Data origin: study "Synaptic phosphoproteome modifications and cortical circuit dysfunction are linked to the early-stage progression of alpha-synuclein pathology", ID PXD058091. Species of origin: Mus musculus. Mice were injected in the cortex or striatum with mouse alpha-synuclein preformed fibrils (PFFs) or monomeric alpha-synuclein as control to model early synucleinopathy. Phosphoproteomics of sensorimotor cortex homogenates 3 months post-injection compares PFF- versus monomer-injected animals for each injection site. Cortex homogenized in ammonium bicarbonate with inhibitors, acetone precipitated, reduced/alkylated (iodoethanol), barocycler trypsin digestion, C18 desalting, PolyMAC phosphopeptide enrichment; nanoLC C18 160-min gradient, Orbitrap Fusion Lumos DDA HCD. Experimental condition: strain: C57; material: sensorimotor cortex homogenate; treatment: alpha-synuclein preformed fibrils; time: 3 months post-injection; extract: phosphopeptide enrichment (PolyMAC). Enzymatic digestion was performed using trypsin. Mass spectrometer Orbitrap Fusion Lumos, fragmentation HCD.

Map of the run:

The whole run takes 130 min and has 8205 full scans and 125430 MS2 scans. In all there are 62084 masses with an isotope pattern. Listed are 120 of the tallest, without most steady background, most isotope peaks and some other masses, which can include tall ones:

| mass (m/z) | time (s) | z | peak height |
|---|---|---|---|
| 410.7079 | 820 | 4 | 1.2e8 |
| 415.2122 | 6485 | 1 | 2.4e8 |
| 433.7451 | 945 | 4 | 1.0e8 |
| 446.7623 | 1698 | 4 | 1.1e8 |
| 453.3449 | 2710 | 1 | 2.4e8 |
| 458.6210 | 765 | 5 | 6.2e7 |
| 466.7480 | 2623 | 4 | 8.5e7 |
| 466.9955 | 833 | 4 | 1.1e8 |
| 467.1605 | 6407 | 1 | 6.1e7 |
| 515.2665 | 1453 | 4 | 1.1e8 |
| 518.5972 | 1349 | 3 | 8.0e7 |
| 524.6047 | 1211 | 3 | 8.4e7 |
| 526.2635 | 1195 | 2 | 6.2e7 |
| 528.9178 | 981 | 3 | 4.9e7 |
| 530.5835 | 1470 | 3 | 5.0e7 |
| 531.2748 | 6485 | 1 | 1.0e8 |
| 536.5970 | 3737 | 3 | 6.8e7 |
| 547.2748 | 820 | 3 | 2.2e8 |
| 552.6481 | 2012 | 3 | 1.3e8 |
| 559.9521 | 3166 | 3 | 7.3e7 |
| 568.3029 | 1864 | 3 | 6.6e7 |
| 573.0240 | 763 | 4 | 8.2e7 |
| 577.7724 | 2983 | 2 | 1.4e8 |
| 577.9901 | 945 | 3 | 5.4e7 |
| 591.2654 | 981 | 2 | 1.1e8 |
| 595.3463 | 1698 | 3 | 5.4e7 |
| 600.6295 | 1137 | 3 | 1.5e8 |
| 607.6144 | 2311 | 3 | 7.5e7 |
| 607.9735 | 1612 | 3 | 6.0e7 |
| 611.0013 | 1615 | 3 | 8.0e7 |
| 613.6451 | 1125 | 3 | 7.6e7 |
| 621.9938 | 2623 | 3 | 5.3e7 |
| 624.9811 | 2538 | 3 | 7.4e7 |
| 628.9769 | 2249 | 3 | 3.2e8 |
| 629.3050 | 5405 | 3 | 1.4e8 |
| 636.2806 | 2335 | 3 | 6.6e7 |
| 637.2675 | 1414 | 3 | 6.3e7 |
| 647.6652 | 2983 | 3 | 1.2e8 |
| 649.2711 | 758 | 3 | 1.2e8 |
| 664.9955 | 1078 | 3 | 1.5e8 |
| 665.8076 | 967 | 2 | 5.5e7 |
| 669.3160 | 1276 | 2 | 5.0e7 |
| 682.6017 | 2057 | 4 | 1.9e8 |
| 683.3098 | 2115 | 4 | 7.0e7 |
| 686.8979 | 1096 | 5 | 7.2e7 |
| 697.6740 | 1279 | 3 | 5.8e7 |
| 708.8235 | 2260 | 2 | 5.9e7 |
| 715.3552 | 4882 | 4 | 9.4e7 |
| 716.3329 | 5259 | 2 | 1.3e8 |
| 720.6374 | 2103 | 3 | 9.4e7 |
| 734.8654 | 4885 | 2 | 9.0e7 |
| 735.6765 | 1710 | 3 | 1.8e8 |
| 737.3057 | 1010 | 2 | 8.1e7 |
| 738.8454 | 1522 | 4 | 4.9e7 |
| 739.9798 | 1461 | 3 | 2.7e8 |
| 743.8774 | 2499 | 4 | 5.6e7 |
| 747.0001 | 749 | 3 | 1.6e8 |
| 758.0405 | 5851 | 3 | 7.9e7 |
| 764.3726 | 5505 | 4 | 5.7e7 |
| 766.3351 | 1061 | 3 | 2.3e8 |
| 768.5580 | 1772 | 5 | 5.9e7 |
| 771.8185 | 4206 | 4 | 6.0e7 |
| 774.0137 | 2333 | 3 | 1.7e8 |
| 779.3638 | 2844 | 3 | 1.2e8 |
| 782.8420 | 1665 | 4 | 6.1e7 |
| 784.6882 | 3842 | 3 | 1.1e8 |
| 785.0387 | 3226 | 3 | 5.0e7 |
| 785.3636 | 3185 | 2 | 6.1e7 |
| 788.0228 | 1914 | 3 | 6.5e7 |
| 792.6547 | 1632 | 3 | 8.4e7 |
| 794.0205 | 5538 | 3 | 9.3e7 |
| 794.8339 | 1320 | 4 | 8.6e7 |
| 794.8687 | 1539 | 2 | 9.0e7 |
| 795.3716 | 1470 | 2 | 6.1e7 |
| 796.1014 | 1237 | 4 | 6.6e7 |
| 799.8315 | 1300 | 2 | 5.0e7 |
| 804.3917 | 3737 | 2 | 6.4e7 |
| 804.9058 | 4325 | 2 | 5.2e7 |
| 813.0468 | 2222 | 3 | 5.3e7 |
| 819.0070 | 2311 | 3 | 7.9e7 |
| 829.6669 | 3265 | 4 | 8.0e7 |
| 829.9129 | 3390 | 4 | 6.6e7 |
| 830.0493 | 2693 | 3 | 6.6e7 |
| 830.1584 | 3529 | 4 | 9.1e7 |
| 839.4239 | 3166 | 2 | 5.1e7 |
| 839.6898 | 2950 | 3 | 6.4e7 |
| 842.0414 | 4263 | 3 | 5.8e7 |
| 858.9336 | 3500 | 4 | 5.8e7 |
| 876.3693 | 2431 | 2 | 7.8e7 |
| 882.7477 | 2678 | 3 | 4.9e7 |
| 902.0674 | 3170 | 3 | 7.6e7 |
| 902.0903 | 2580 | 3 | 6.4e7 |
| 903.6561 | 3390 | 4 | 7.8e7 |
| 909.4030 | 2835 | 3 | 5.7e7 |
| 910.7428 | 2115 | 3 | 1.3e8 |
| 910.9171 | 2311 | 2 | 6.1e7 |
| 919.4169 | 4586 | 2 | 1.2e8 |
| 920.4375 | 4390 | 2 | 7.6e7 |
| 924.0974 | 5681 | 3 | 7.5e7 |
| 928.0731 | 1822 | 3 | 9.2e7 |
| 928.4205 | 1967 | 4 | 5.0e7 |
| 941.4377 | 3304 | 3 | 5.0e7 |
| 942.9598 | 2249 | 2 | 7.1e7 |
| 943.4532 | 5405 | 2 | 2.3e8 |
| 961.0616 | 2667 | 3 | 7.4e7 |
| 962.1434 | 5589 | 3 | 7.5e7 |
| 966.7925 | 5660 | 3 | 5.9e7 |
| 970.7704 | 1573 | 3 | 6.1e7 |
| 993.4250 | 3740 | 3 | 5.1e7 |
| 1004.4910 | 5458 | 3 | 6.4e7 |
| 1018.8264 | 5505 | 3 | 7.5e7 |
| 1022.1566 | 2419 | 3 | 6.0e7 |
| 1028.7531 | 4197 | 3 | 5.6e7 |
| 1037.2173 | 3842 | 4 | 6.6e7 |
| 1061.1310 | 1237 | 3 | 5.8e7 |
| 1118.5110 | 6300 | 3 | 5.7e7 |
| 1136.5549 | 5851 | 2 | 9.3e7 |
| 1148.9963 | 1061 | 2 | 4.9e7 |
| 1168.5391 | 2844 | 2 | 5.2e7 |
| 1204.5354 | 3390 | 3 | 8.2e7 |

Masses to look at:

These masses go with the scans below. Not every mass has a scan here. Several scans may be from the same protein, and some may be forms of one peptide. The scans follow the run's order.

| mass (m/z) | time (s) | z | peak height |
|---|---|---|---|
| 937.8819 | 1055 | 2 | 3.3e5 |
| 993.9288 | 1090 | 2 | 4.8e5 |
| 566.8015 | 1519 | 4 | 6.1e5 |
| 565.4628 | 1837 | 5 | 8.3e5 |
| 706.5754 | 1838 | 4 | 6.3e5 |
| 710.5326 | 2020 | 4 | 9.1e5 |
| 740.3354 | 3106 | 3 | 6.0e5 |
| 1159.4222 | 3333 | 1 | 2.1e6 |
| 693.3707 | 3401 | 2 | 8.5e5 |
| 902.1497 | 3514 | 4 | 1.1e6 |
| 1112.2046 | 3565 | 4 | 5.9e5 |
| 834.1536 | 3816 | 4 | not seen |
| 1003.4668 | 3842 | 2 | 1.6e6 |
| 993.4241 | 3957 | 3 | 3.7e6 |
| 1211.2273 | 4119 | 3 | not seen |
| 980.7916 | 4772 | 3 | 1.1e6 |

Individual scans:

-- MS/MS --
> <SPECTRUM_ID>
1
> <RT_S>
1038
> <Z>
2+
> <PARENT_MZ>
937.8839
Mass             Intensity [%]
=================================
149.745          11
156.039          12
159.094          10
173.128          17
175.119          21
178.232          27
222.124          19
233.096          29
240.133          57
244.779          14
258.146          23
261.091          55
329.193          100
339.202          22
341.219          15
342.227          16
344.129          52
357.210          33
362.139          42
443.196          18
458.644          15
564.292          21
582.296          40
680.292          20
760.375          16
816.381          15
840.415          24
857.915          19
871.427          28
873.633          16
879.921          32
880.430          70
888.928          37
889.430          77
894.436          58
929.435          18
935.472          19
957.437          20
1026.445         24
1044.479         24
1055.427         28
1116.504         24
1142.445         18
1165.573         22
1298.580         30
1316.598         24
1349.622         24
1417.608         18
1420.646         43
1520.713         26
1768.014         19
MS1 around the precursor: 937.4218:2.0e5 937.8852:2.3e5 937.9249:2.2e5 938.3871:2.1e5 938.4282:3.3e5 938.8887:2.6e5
Sequence: METVSNASSSSNPSS[Phospho]PGR (65%) or METVSNASSSSNPS[Phospho]SPGR (20%)
Fragment ions under the best match: 175.119 -> y1, 329.193 -> y3, 1055.427 -> y10, 1142.445 -> y11, 261.091 -> b2, 362.139 -> b3, 582.296 -> y6-H3PO4, 957.437 -> y10-H3PO4, 1044.479 -> y11-H3PO4, 1316.598 -> y14-H3PO4, 344.129 -> b3-H2O, 443.196 -> b4-H2O, 233.096 -> a2

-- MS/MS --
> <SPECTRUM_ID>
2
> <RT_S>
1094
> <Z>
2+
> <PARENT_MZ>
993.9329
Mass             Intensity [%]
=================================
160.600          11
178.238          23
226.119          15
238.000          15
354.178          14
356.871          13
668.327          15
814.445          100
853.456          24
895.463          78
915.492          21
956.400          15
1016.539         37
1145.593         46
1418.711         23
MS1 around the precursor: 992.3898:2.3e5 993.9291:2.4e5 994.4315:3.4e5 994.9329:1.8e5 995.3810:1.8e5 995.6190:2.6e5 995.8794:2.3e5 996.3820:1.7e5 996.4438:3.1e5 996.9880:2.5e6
Sequence: SAS[Phospho]QDC[Carbamidomethyl]IETTPGAQEGKK (50%) or S[Phospho]ASQDC[Carbamidomethyl]IETTPGAQEGKK (40%)
Fragment ions under the best match: 814.445 -> y8, 915.492 -> y9, 1016.539 -> y10, 1145.593 -> y11, 1418.711 -> y13, 226.119 -> int. PGA, 354.178 -> int. PGAQ

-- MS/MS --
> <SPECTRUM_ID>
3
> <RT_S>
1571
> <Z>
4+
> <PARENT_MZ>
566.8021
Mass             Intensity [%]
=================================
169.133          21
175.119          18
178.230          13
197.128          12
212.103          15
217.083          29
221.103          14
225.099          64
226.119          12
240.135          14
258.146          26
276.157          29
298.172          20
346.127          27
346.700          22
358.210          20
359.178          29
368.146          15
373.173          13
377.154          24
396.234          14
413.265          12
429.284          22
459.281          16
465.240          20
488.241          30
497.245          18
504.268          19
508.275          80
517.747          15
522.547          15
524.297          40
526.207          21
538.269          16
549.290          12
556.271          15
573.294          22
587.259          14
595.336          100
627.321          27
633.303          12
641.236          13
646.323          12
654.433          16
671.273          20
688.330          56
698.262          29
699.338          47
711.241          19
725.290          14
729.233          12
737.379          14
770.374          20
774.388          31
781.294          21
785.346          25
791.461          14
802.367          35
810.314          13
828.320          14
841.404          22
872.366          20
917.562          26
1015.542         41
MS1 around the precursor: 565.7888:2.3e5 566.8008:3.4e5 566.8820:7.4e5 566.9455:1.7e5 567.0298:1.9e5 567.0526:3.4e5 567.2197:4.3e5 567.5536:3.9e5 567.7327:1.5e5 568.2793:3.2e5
Sequence: ARPAQAPVSEELPPS[Phospho]PKPGKK (90%)
Fragment ions: 429.284 -> y4, 654.433 -> y6, 1015.542 -> y9, 508.275 -> y9(2+), 737.379 -> y13(2+), 396.234 -> b4, 524.297 -> b5, 595.336 -> b6, 298.172 -> b6(2+), 346.700 -> b7(2+), 791.461 -> b8, 504.268 -> b10(2+), 917.562 -> y9-H3PO4, 459.281 -> y9-H3PO4(2+), 346.127 -> int. SEE, 587.259 -> int. PPS[Phospho]PK

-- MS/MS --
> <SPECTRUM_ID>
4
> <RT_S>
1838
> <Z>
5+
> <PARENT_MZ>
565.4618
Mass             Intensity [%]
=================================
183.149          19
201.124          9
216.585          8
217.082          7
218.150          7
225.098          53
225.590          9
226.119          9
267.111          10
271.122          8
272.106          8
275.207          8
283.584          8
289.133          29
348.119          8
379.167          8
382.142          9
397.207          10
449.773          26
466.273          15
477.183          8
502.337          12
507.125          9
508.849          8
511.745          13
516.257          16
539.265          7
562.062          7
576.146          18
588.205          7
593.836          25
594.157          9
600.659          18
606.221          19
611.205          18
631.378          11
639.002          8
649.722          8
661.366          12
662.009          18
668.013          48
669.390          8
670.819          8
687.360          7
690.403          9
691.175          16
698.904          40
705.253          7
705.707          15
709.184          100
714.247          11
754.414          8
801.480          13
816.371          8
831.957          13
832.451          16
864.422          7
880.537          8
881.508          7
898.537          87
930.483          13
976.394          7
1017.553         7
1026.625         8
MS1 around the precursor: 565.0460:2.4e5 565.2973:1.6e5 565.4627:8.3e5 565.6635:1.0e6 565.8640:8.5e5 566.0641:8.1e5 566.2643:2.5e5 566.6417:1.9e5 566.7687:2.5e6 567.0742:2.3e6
Sequence: SHS[Phospho]DSDLSDHHEPIC[Carbamidomethyl]KPGLELNKK (95%)
Fragment ions: 275.207 -> y2, 502.337 -> y4, 631.378 -> y5, 801.480 -> y7, 898.537 -> y8, 449.773 -> y8(2+), 1026.625 -> y9, 593.836 -> y10(2+), 698.904 -> y12(2+), 466.273 -> y12(3+), 831.957 -> y14(2+), 600.659 -> y15(3+), 639.002 -> y16(3+), 668.013 -> y17(3+), 705.707 -> y18(3+), 225.098 -> b2, 507.125 -> b4, 594.157 -> b5, 709.184 -> b6, 649.722 -> b11(2+), 714.247 -> b12(2+), 508.849 -> b13(3+), 881.508 -> y8-NH3, 754.414 -> y13-H2O(2+), 576.146 -> b5-H2O, 611.205 -> b6-H3PO4, 691.175 -> b6-H2O, 562.062 -> prec-NH3(5+), 201.124 -> int. LS, 267.111 -> int. HE, 289.133 -> int. C[Carbamidomethyl]K, 397.207 -> int. PGLE, 477.183 -> int. SDHH, 832.451 -> y14(2+) iso1

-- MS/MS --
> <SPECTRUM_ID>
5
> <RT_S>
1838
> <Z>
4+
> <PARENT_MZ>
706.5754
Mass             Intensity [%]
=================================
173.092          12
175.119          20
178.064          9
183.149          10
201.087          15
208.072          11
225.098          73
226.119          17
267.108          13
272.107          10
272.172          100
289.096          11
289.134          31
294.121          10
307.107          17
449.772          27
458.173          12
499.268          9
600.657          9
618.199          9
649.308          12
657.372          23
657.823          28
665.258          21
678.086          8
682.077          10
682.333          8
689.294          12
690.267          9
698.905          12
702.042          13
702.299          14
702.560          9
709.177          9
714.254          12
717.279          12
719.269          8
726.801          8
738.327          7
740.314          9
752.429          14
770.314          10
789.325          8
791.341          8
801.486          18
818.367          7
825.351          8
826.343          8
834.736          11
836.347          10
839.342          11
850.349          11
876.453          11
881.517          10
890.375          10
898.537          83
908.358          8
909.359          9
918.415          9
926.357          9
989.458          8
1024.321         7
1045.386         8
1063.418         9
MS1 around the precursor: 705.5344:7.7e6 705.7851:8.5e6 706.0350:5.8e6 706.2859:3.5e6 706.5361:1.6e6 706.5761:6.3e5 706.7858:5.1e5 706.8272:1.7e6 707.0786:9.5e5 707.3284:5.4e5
The same neutral mass as scan 4, in a different charge state and at about the same time. The peaks in common include scan 4's b2, b6, b12(2+), y7, y8, y8(2+), y12(2+) and y15(3+).
Sequence: SHS[Phospho]DSDLSDHHEPIC[Carbamidomethyl]KPGLELNKK (55%) or SHSDS[Phospho]DLSDHHEPIC[Carbamidomethyl]KPGLELNKK (20%) or SHSDSDLS[Phospho]DHHEPIC[Carbamidomethyl]KPGLELNKK (10%)
Fragment ions under the best match: 801.486 -> y7, 898.537 -> y8, 449.772 -> y8(2+), 698.905 -> y12(2+), 600.657 -> y15(3+), 225.098 -> b2, 709.177 -> b6, 1024.321 -> b9, 714.254 -> b12(2+), 850.349 -> b22(3+), 881.517 -> y8-NH3, 294.121 -> b3-H3PO4, 926.357 -> b9-H3PO4, 1063.418 -> b10-H3PO4, 665.258 -> b12-H3PO4(2+), 770.314 -> b14-H3PO4(2+), 682.077 -> prec-H3PO4(4+), 499.268 -> int. PIC[Carbamidomethyl]K, 682.333 -> prec-H3PO4(4+) iso1

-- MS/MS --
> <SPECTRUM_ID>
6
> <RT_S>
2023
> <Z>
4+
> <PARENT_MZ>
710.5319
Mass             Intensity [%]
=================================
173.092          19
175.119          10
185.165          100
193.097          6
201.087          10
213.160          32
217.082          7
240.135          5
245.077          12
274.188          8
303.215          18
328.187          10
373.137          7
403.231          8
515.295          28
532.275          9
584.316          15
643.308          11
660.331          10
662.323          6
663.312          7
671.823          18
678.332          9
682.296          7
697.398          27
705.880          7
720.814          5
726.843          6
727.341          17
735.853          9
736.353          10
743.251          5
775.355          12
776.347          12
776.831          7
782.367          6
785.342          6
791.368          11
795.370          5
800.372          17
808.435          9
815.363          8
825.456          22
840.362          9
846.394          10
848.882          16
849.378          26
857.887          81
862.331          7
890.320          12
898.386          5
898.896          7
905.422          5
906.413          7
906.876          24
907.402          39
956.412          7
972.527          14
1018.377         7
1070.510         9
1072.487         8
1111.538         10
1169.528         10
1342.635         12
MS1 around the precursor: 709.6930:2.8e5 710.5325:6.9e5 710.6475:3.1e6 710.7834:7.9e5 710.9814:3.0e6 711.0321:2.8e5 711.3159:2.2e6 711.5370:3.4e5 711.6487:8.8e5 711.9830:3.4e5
Sequence: AEGYEKT[Phospho]DDVS[Phospho]EKTS[Phospho]LADQEEVR (20%) or AEGYEKTDDVS[Phospho]EKT[Phospho]S[Phospho]LADQEEVR (15%) or AEGY[Phospho]EKTDDVS[Phospho]EKTS[Phospho]LADQEEVR (10%) or AEGYEKT[Phospho]DDVS[Phospho]EKT[Phospho]SLADQEEVR (10%)
Fragment ions under the best match: 175.119 -> y1, 274.188 -> y2, 403.231 -> y3, 532.275 -> y4, 660.331 -> y5, 775.355 -> y6, 846.394 -> y7, 201.087 -> b2, 643.308 -> y5-NH3, 173.092 -> a2

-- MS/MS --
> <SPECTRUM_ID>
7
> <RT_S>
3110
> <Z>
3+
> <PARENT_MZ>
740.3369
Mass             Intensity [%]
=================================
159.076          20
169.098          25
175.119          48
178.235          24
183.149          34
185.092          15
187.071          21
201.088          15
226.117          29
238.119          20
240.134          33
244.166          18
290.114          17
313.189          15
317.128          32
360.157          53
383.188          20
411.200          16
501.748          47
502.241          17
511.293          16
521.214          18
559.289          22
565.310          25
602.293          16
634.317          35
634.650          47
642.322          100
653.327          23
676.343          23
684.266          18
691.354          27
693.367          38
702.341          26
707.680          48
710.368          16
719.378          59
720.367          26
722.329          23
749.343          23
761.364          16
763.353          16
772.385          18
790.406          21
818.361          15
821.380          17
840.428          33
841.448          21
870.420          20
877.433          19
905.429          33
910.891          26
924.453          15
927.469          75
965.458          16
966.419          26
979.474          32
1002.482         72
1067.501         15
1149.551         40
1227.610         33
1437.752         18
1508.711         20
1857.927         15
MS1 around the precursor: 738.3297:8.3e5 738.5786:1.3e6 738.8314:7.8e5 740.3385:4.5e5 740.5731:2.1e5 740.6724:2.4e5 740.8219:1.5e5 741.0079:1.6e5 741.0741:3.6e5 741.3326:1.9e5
Sequence: YGS[Phospho]QEHPIGDKSFQNYIR (99%)
Fragment ions: 175.119 -> y1, 565.310 -> y4, 693.367 -> y5, 927.469 -> y7, 1227.610 -> y10, 1437.752 -> y12, 719.378 -> y12(2+), 676.343 -> y5-NH3, 710.368 -> y12-H2O(2+), 979.474 -> y17-H3PO4(2+), 290.114 -> b3-H3PO4, 707.680 -> prec-H3PO4(3+)

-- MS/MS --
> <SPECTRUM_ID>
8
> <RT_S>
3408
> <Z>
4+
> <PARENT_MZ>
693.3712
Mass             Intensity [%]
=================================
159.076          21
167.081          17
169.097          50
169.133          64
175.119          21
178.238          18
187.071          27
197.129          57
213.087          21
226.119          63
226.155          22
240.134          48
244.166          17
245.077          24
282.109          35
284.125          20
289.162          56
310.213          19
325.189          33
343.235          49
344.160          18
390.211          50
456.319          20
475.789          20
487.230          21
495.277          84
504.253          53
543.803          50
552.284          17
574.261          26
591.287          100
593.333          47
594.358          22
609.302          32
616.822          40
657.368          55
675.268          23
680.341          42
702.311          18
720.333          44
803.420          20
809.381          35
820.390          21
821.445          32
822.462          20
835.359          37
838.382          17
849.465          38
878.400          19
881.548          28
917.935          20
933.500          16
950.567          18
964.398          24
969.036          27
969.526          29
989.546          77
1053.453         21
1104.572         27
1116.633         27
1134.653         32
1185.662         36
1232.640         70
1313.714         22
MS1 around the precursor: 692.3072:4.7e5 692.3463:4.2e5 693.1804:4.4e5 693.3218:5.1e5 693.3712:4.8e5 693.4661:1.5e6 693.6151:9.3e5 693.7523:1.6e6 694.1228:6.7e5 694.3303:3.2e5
Sequence: KLLEHAEPAPVQPQPSS[Phospho]PQTVLPVK (85%)
Fragment ions: 343.235 -> y3, 456.319 -> y4, 881.548 -> y8, 1232.640 -> y11, 616.822 -> y11(2+), 821.445 -> b7, 989.546 -> b9, 495.277 -> b9(2+), 543.803 -> b10(2+), 1185.662 -> b11, 593.333 -> b11(2+), 1313.714 -> b12, 657.368 -> b12(2+), 950.567 -> y9-H3PO4, 475.789 -> y9-H3PO4(2+), 1134.653 -> y11-H3PO4, 169.133 -> b3-H2O(2+), 310.213 -> int. VLP, 325.189 -> int. PVQ

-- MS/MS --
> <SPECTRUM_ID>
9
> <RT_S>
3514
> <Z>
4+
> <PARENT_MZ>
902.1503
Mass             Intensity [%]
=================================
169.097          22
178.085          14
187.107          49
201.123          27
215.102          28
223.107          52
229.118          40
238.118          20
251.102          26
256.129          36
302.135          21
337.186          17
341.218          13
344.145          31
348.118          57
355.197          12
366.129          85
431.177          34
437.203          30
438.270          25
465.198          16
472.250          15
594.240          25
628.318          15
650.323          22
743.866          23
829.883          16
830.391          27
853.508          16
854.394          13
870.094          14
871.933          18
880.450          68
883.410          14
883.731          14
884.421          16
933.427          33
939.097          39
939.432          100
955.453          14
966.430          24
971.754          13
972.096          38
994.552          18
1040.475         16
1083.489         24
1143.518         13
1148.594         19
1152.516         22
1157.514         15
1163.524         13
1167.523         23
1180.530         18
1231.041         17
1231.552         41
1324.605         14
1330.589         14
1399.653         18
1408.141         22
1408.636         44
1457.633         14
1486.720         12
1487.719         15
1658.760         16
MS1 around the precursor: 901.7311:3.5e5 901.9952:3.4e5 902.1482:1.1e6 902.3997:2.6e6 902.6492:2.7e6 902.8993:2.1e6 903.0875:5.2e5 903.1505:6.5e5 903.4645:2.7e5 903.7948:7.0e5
Sequence: YSDVEVPASVTGHSFASDGDSGTC[Carbamidomethyl]SPLRHS[Phospho]FQK (70%) or YSDVEVPASVTGHSFASDGDSGTC[Carbamidomethyl]S[Phospho]PLRHSFQK (10%)
Fragment ions under the best match: 971.754 -> y27(3+), 251.102 -> b2, 366.129 -> b3, 465.198 -> b4, 594.240 -> b5, 628.318 -> y5-H3PO4, 994.552 -> y8-H3PO4, 1486.720 -> y13-H3PO4, 743.866 -> y13-H3PO4(2+), 1658.760 -> y15-H3PO4, 829.883 -> y15-H3PO4(2+), 966.430 -> y18-H3PO4(2+), 1083.489 -> y20-H3PO4(2+), 1180.530 -> y22-H3PO4(2+), 1231.041 -> y23-H3PO4(2+), 1408.141 -> y27-H3PO4(2+), 348.118 -> b3-H2O, 1324.605 -> b13-H2O, 223.107 -> a2, 437.203 -> a4, 238.118 -> int. PAS-H2O, 256.129 -> int. PAS, 302.135 -> int. SDV, 344.145 -> int. DVE, 355.197 -> int. VPAS, 431.177 -> int. SDVE, 830.391 -> y15-H3PO4(2+) iso1, 972.096 -> y27(3+) iso1, 1231.552 -> y23-H3PO4(2+) iso1, 1408.636 -> y27-H3PO4(2+) iso1, 1487.719 -> y13-H3PO4 iso1

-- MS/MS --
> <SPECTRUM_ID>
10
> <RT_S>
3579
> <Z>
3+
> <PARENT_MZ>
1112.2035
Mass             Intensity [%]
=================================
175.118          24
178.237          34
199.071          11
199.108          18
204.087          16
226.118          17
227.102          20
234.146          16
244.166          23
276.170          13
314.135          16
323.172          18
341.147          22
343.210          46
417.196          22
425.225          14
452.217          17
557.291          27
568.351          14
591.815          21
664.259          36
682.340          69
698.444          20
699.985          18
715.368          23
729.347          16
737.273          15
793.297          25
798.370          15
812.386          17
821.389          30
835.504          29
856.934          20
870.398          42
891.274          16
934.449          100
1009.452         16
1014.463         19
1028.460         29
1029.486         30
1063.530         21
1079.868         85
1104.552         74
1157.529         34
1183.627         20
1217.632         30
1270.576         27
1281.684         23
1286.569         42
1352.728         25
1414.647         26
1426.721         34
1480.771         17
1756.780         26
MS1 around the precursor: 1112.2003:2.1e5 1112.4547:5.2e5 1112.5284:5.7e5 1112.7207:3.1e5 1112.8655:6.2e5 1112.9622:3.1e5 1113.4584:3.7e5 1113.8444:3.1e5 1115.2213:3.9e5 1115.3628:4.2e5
Sequence: KLETLLHSMEVAQNGVAKEEGTGESAGGS[Phospho]PAR with an M+1 precursor (65%) or KLETLLHSMEVAQNGVAKEEGTGES[Phospho]AGGSPAR with an M+1 precursor (20%)
Fragment ions under the best match: 175.118 -> y1, 343.210 -> y3, 870.398 -> y18(2+), 698.444 -> b6, 835.504 -> b7, 591.815 -> b10(2+), 1281.684 -> b11, 1352.728 -> b12, 1480.771 -> b13, 1104.552 -> b20(2+), 1183.627 -> b22(2+), 1028.460 -> y12-H3PO4, 1157.529 -> y13-H3PO4, 1286.569 -> y14-H3PO4, 1414.647 -> y15-H3PO4, 821.389 -> y18-H3PO4(2+)

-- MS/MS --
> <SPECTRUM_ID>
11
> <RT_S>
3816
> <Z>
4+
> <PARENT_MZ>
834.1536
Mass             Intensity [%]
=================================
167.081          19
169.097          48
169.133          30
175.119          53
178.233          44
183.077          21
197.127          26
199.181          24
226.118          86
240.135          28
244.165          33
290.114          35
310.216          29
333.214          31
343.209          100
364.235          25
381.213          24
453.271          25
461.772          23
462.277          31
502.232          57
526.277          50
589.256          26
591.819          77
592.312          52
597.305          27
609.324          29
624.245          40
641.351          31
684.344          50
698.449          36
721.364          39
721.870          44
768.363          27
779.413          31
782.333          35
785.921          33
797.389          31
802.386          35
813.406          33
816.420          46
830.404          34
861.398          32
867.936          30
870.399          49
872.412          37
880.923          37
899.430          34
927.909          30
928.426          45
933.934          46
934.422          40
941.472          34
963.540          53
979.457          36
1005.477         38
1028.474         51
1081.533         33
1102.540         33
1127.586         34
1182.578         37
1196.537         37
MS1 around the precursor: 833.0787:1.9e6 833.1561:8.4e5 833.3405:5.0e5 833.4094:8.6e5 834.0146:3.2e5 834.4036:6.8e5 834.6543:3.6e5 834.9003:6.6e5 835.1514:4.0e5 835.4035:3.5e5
Sequence: KLETLLHSMEVAQNGVAKEEGTGESAGGS[Phospho]PAR (90%)
Fragment ions: 175.119 -> y1, 343.209 -> y3, 624.245 -> y6, 782.333 -> y8, 870.399 -> y18(2+), 698.449 -> b6, 461.772 -> b8(2+), 591.819 -> b10(2+), 641.351 -> b11(2+), 526.277 -> y6-H3PO4, 597.305 -> y7-H3PO4, 684.344 -> y8-H3PO4, 1028.474 -> y12-H3PO4, 861.398 -> y18-H2O(2+), 364.235 -> int. LLH

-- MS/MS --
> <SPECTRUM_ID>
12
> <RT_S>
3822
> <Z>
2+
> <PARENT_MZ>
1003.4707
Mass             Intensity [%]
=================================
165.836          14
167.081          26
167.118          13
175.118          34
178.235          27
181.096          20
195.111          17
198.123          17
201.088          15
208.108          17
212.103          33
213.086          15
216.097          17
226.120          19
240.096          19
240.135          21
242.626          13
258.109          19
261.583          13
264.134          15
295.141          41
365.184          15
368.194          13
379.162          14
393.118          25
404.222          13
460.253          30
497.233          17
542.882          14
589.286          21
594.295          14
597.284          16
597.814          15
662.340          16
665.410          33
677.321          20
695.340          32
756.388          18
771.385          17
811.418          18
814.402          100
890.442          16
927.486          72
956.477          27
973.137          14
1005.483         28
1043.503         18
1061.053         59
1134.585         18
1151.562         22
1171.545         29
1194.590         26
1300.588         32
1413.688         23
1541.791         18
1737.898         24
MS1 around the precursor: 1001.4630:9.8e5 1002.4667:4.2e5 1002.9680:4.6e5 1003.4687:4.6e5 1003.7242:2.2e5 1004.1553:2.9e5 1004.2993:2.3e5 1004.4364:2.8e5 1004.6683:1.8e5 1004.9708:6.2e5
Sequence: S[Phospho]TPVKLEEDLPQEPTSR (75%) or ST[Phospho]PVKLEEDLPQEPTSR (15%)
Fragment ions under the best match: 175.118 -> y1, 460.253 -> y4, 589.286 -> y5, 814.402 -> y7, 927.486 -> y8, 1171.545 -> y10, 1300.588 -> y11, 1413.688 -> y12, 1541.791 -> y13, 771.385 -> y13(2+), 1737.898 -> y15

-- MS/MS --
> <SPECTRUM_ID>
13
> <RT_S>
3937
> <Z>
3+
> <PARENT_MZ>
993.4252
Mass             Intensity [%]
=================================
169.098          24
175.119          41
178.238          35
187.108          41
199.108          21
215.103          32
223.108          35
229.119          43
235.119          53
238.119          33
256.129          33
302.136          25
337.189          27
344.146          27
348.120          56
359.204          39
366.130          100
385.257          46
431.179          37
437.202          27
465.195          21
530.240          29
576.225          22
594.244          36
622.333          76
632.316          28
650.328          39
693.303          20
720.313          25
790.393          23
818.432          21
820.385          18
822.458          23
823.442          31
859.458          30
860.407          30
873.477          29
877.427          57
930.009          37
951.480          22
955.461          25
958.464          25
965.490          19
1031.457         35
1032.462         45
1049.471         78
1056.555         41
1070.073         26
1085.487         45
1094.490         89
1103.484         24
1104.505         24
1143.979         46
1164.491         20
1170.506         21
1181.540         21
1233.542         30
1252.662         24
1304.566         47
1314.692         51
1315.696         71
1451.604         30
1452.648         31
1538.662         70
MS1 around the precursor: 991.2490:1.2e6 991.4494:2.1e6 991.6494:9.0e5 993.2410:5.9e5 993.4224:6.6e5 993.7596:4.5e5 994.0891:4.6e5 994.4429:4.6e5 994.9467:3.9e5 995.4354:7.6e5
Sequence: YSDVEVPASVTGHSFAS[Phospho]DGDSGTC[Carbamidomethyl]SPLR (98%)
Fragment ions: 175.119 -> y1, 385.257 -> y3, 632.316 -> y5, 790.393 -> y7, 877.427 -> y8, 1049.471 -> y10, 1164.491 -> y11, 366.130 -> b3, 465.195 -> b4, 594.244 -> b5, 693.303 -> b6, 860.407 -> y8-NH3, 1031.457 -> y10-H2O, 1304.566 -> y13-H3PO4, 1451.604 -> y14-H3PO4, 1538.662 -> y15-H3PO4, 1094.490 -> y22-H3PO4(2+), 348.120 -> b3-H2O, 576.225 -> b5-H2O, 223.108 -> a2, 437.202 -> a4, 238.119 -> int. PAS-H2O, 256.129 -> int. PAS, 302.136 -> int. SDV, 344.146 -> int. DVE, 431.179 -> int. SDVE, 1032.462 -> y10-H2O iso1

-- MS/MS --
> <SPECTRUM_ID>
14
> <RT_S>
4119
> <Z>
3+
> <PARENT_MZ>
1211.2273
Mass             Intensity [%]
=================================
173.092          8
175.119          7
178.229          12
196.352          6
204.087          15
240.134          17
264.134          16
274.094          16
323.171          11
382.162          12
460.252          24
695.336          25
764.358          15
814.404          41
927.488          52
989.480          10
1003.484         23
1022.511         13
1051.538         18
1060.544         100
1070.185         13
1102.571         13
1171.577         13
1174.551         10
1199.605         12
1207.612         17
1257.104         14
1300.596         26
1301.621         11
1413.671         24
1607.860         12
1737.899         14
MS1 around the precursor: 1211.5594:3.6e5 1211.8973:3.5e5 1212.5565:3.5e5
Sequence: EKS[Phospho]PPDQSAVPNT[Phospho]PPSTPVKLEEDLPQEPTSR with an M+1 precursor (55%) or EKSPPDQS[Phospho]AVPNT[Phospho]PPSTPVKLEEDLPQEPTSR with an M+1 precursor (15%) or EKS[Phospho]PPDQSAVPNTPPST[Phospho]PVKLEEDLPQEPTSR with an M+1 precursor (10%)
Fragment ions under the best match: 175.119 -> y1, 460.252 -> y4, 814.404 -> y7, 927.488 -> y8, 1300.596 -> y11, 1413.671 -> y12, 1737.899 -> y15, 1060.544 -> y19(2+), 1051.538 -> y19-H2O(2+), 1207.612 -> y22-H3PO4(2+), 240.134 -> b2-H2O, 764.358 -> b7-H3PO4

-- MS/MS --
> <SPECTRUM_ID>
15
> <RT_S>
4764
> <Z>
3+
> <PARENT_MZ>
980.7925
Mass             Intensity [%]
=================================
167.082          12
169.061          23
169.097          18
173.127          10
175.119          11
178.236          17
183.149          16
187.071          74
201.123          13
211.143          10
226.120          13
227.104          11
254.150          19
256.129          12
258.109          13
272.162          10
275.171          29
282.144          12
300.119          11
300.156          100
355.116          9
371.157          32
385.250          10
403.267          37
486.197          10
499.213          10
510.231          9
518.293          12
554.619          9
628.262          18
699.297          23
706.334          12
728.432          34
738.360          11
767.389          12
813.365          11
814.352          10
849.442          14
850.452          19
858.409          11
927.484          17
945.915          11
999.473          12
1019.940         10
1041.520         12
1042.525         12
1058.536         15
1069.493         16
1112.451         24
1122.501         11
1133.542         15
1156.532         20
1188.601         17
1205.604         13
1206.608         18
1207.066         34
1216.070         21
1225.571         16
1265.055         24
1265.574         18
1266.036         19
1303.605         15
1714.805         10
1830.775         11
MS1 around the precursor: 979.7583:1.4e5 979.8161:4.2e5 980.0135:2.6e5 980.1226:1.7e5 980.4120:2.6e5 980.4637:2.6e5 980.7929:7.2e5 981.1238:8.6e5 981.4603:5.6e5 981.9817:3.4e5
Sequence: EGLLPASDQEAGGPSDIFSSSS[Phospho]PLDKGAK (65%) or EGLLPASDQEAGGPSDIFSSS[Phospho]SPLDKGAK (15%) or EGLLPASDQEAGGPSDIFSS[Phospho]SSPLDKGAK (10%)
Fragment ions under the best match: 275.171 -> y3, 403.267 -> y4, 518.293 -> y5, 728.432 -> y7, 1069.493 -> y10, 1156.532 -> y11, 1303.605 -> y12, 187.071 -> b2, 300.156 -> b3, 1225.571 -> b13, 201.123 -> y2-NH3, 169.061 -> b2-H2O, 282.144 -> b3-H2O, 272.162 -> a3, 256.129 -> int. PAS, 258.109 -> int. EAG, 300.119 -> int. PSD, 371.157 -> int. PASD, 499.213 -> int. PASDQ, 628.262 -> int. PASDQE

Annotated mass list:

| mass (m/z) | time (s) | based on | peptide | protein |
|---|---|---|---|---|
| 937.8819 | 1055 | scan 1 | METVSNASSSSNPSS[Phospho]PGR (site uncertain) | Pds5b |
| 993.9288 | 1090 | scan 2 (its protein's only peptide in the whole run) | SAS[Phospho]QDC[Carbamidomethyl]IETTPGAQEGKK (site uncertain) | Apba2 (rests on one peptide) |
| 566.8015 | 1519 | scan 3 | ARPAQAPVSEELPPS[Phospho]PKPGKK | Washc2 |
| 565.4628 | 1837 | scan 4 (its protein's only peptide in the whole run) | SHS[Phospho]DSDLSDHHEPIC[Carbamidomethyl]KPGLELNKK | Ssh2 (rests on one peptide) |
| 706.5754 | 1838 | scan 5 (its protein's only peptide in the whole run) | SHS[Phospho]DSDLSDHHEPIC[Carbamidomethyl]KPGLELNKK (site uncertain) | Ssh2 (rests on one peptide) |
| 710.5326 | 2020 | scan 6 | AEGYEKT[Phospho]DDVS[Phospho]EKTS[Phospho]LADQEEVR (only a guess) | Atp8a1, if the peptide is right |
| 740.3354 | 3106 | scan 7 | YGS[Phospho]QEHPIGDKSFQNYIR | Rasa3 |
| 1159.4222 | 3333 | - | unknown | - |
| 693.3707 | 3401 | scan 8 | KLLEHAEPAPVQPQPSS[Phospho]PQTVLPVK | Ube3b |
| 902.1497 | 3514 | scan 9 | YSDVEVPASVTGHSFASDGDSGTC[Carbamidomethyl]SPLRHS[Phospho]FQK (site uncertain) | Add1 |
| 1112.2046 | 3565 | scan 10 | KLETLLHSMEVAQNGVAKEEGTGESAGGS[Phospho]PAR with an M+1 precursor (site uncertain) | Snph |
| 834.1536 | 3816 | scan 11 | KLETLLHSMEVAQNGVAKEEGTGESAGGS[Phospho]PAR | Snph |
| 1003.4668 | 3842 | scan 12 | S[Phospho]TPVKLEEDLPQEPTSR (site uncertain) | Add1 |
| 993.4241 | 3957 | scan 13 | YSDVEVPASVTGHSFAS[Phospho]DGDSGTC[Carbamidomethyl]SPLR | Add1 |
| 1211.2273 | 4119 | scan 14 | EKS[Phospho]PPDQSAVPNT[Phospho]PPSTPVKLEEDLPQEPTSR with an M+1 precursor (uncertain) | Add1, if the peptide is right |
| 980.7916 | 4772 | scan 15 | EGLLPASDQEAGGPSDIFSSSS[Phospho]PLDKGAK (site uncertain) | Washc2 |

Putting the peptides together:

- Scans 3 and 15: 2 peptides of WASH complex subunit 2 (Washc2, Q6PGL7). These scans cover residues 374-394 and 762-790 of its 1334 residues.
- Scans 9, 12 and 13: 3 peptides of Alpha-adducin (Add1, Q9QYC0). These scans cover residues 407-439 and 613-629 of its 735 residues. Scan 14 may belong here too.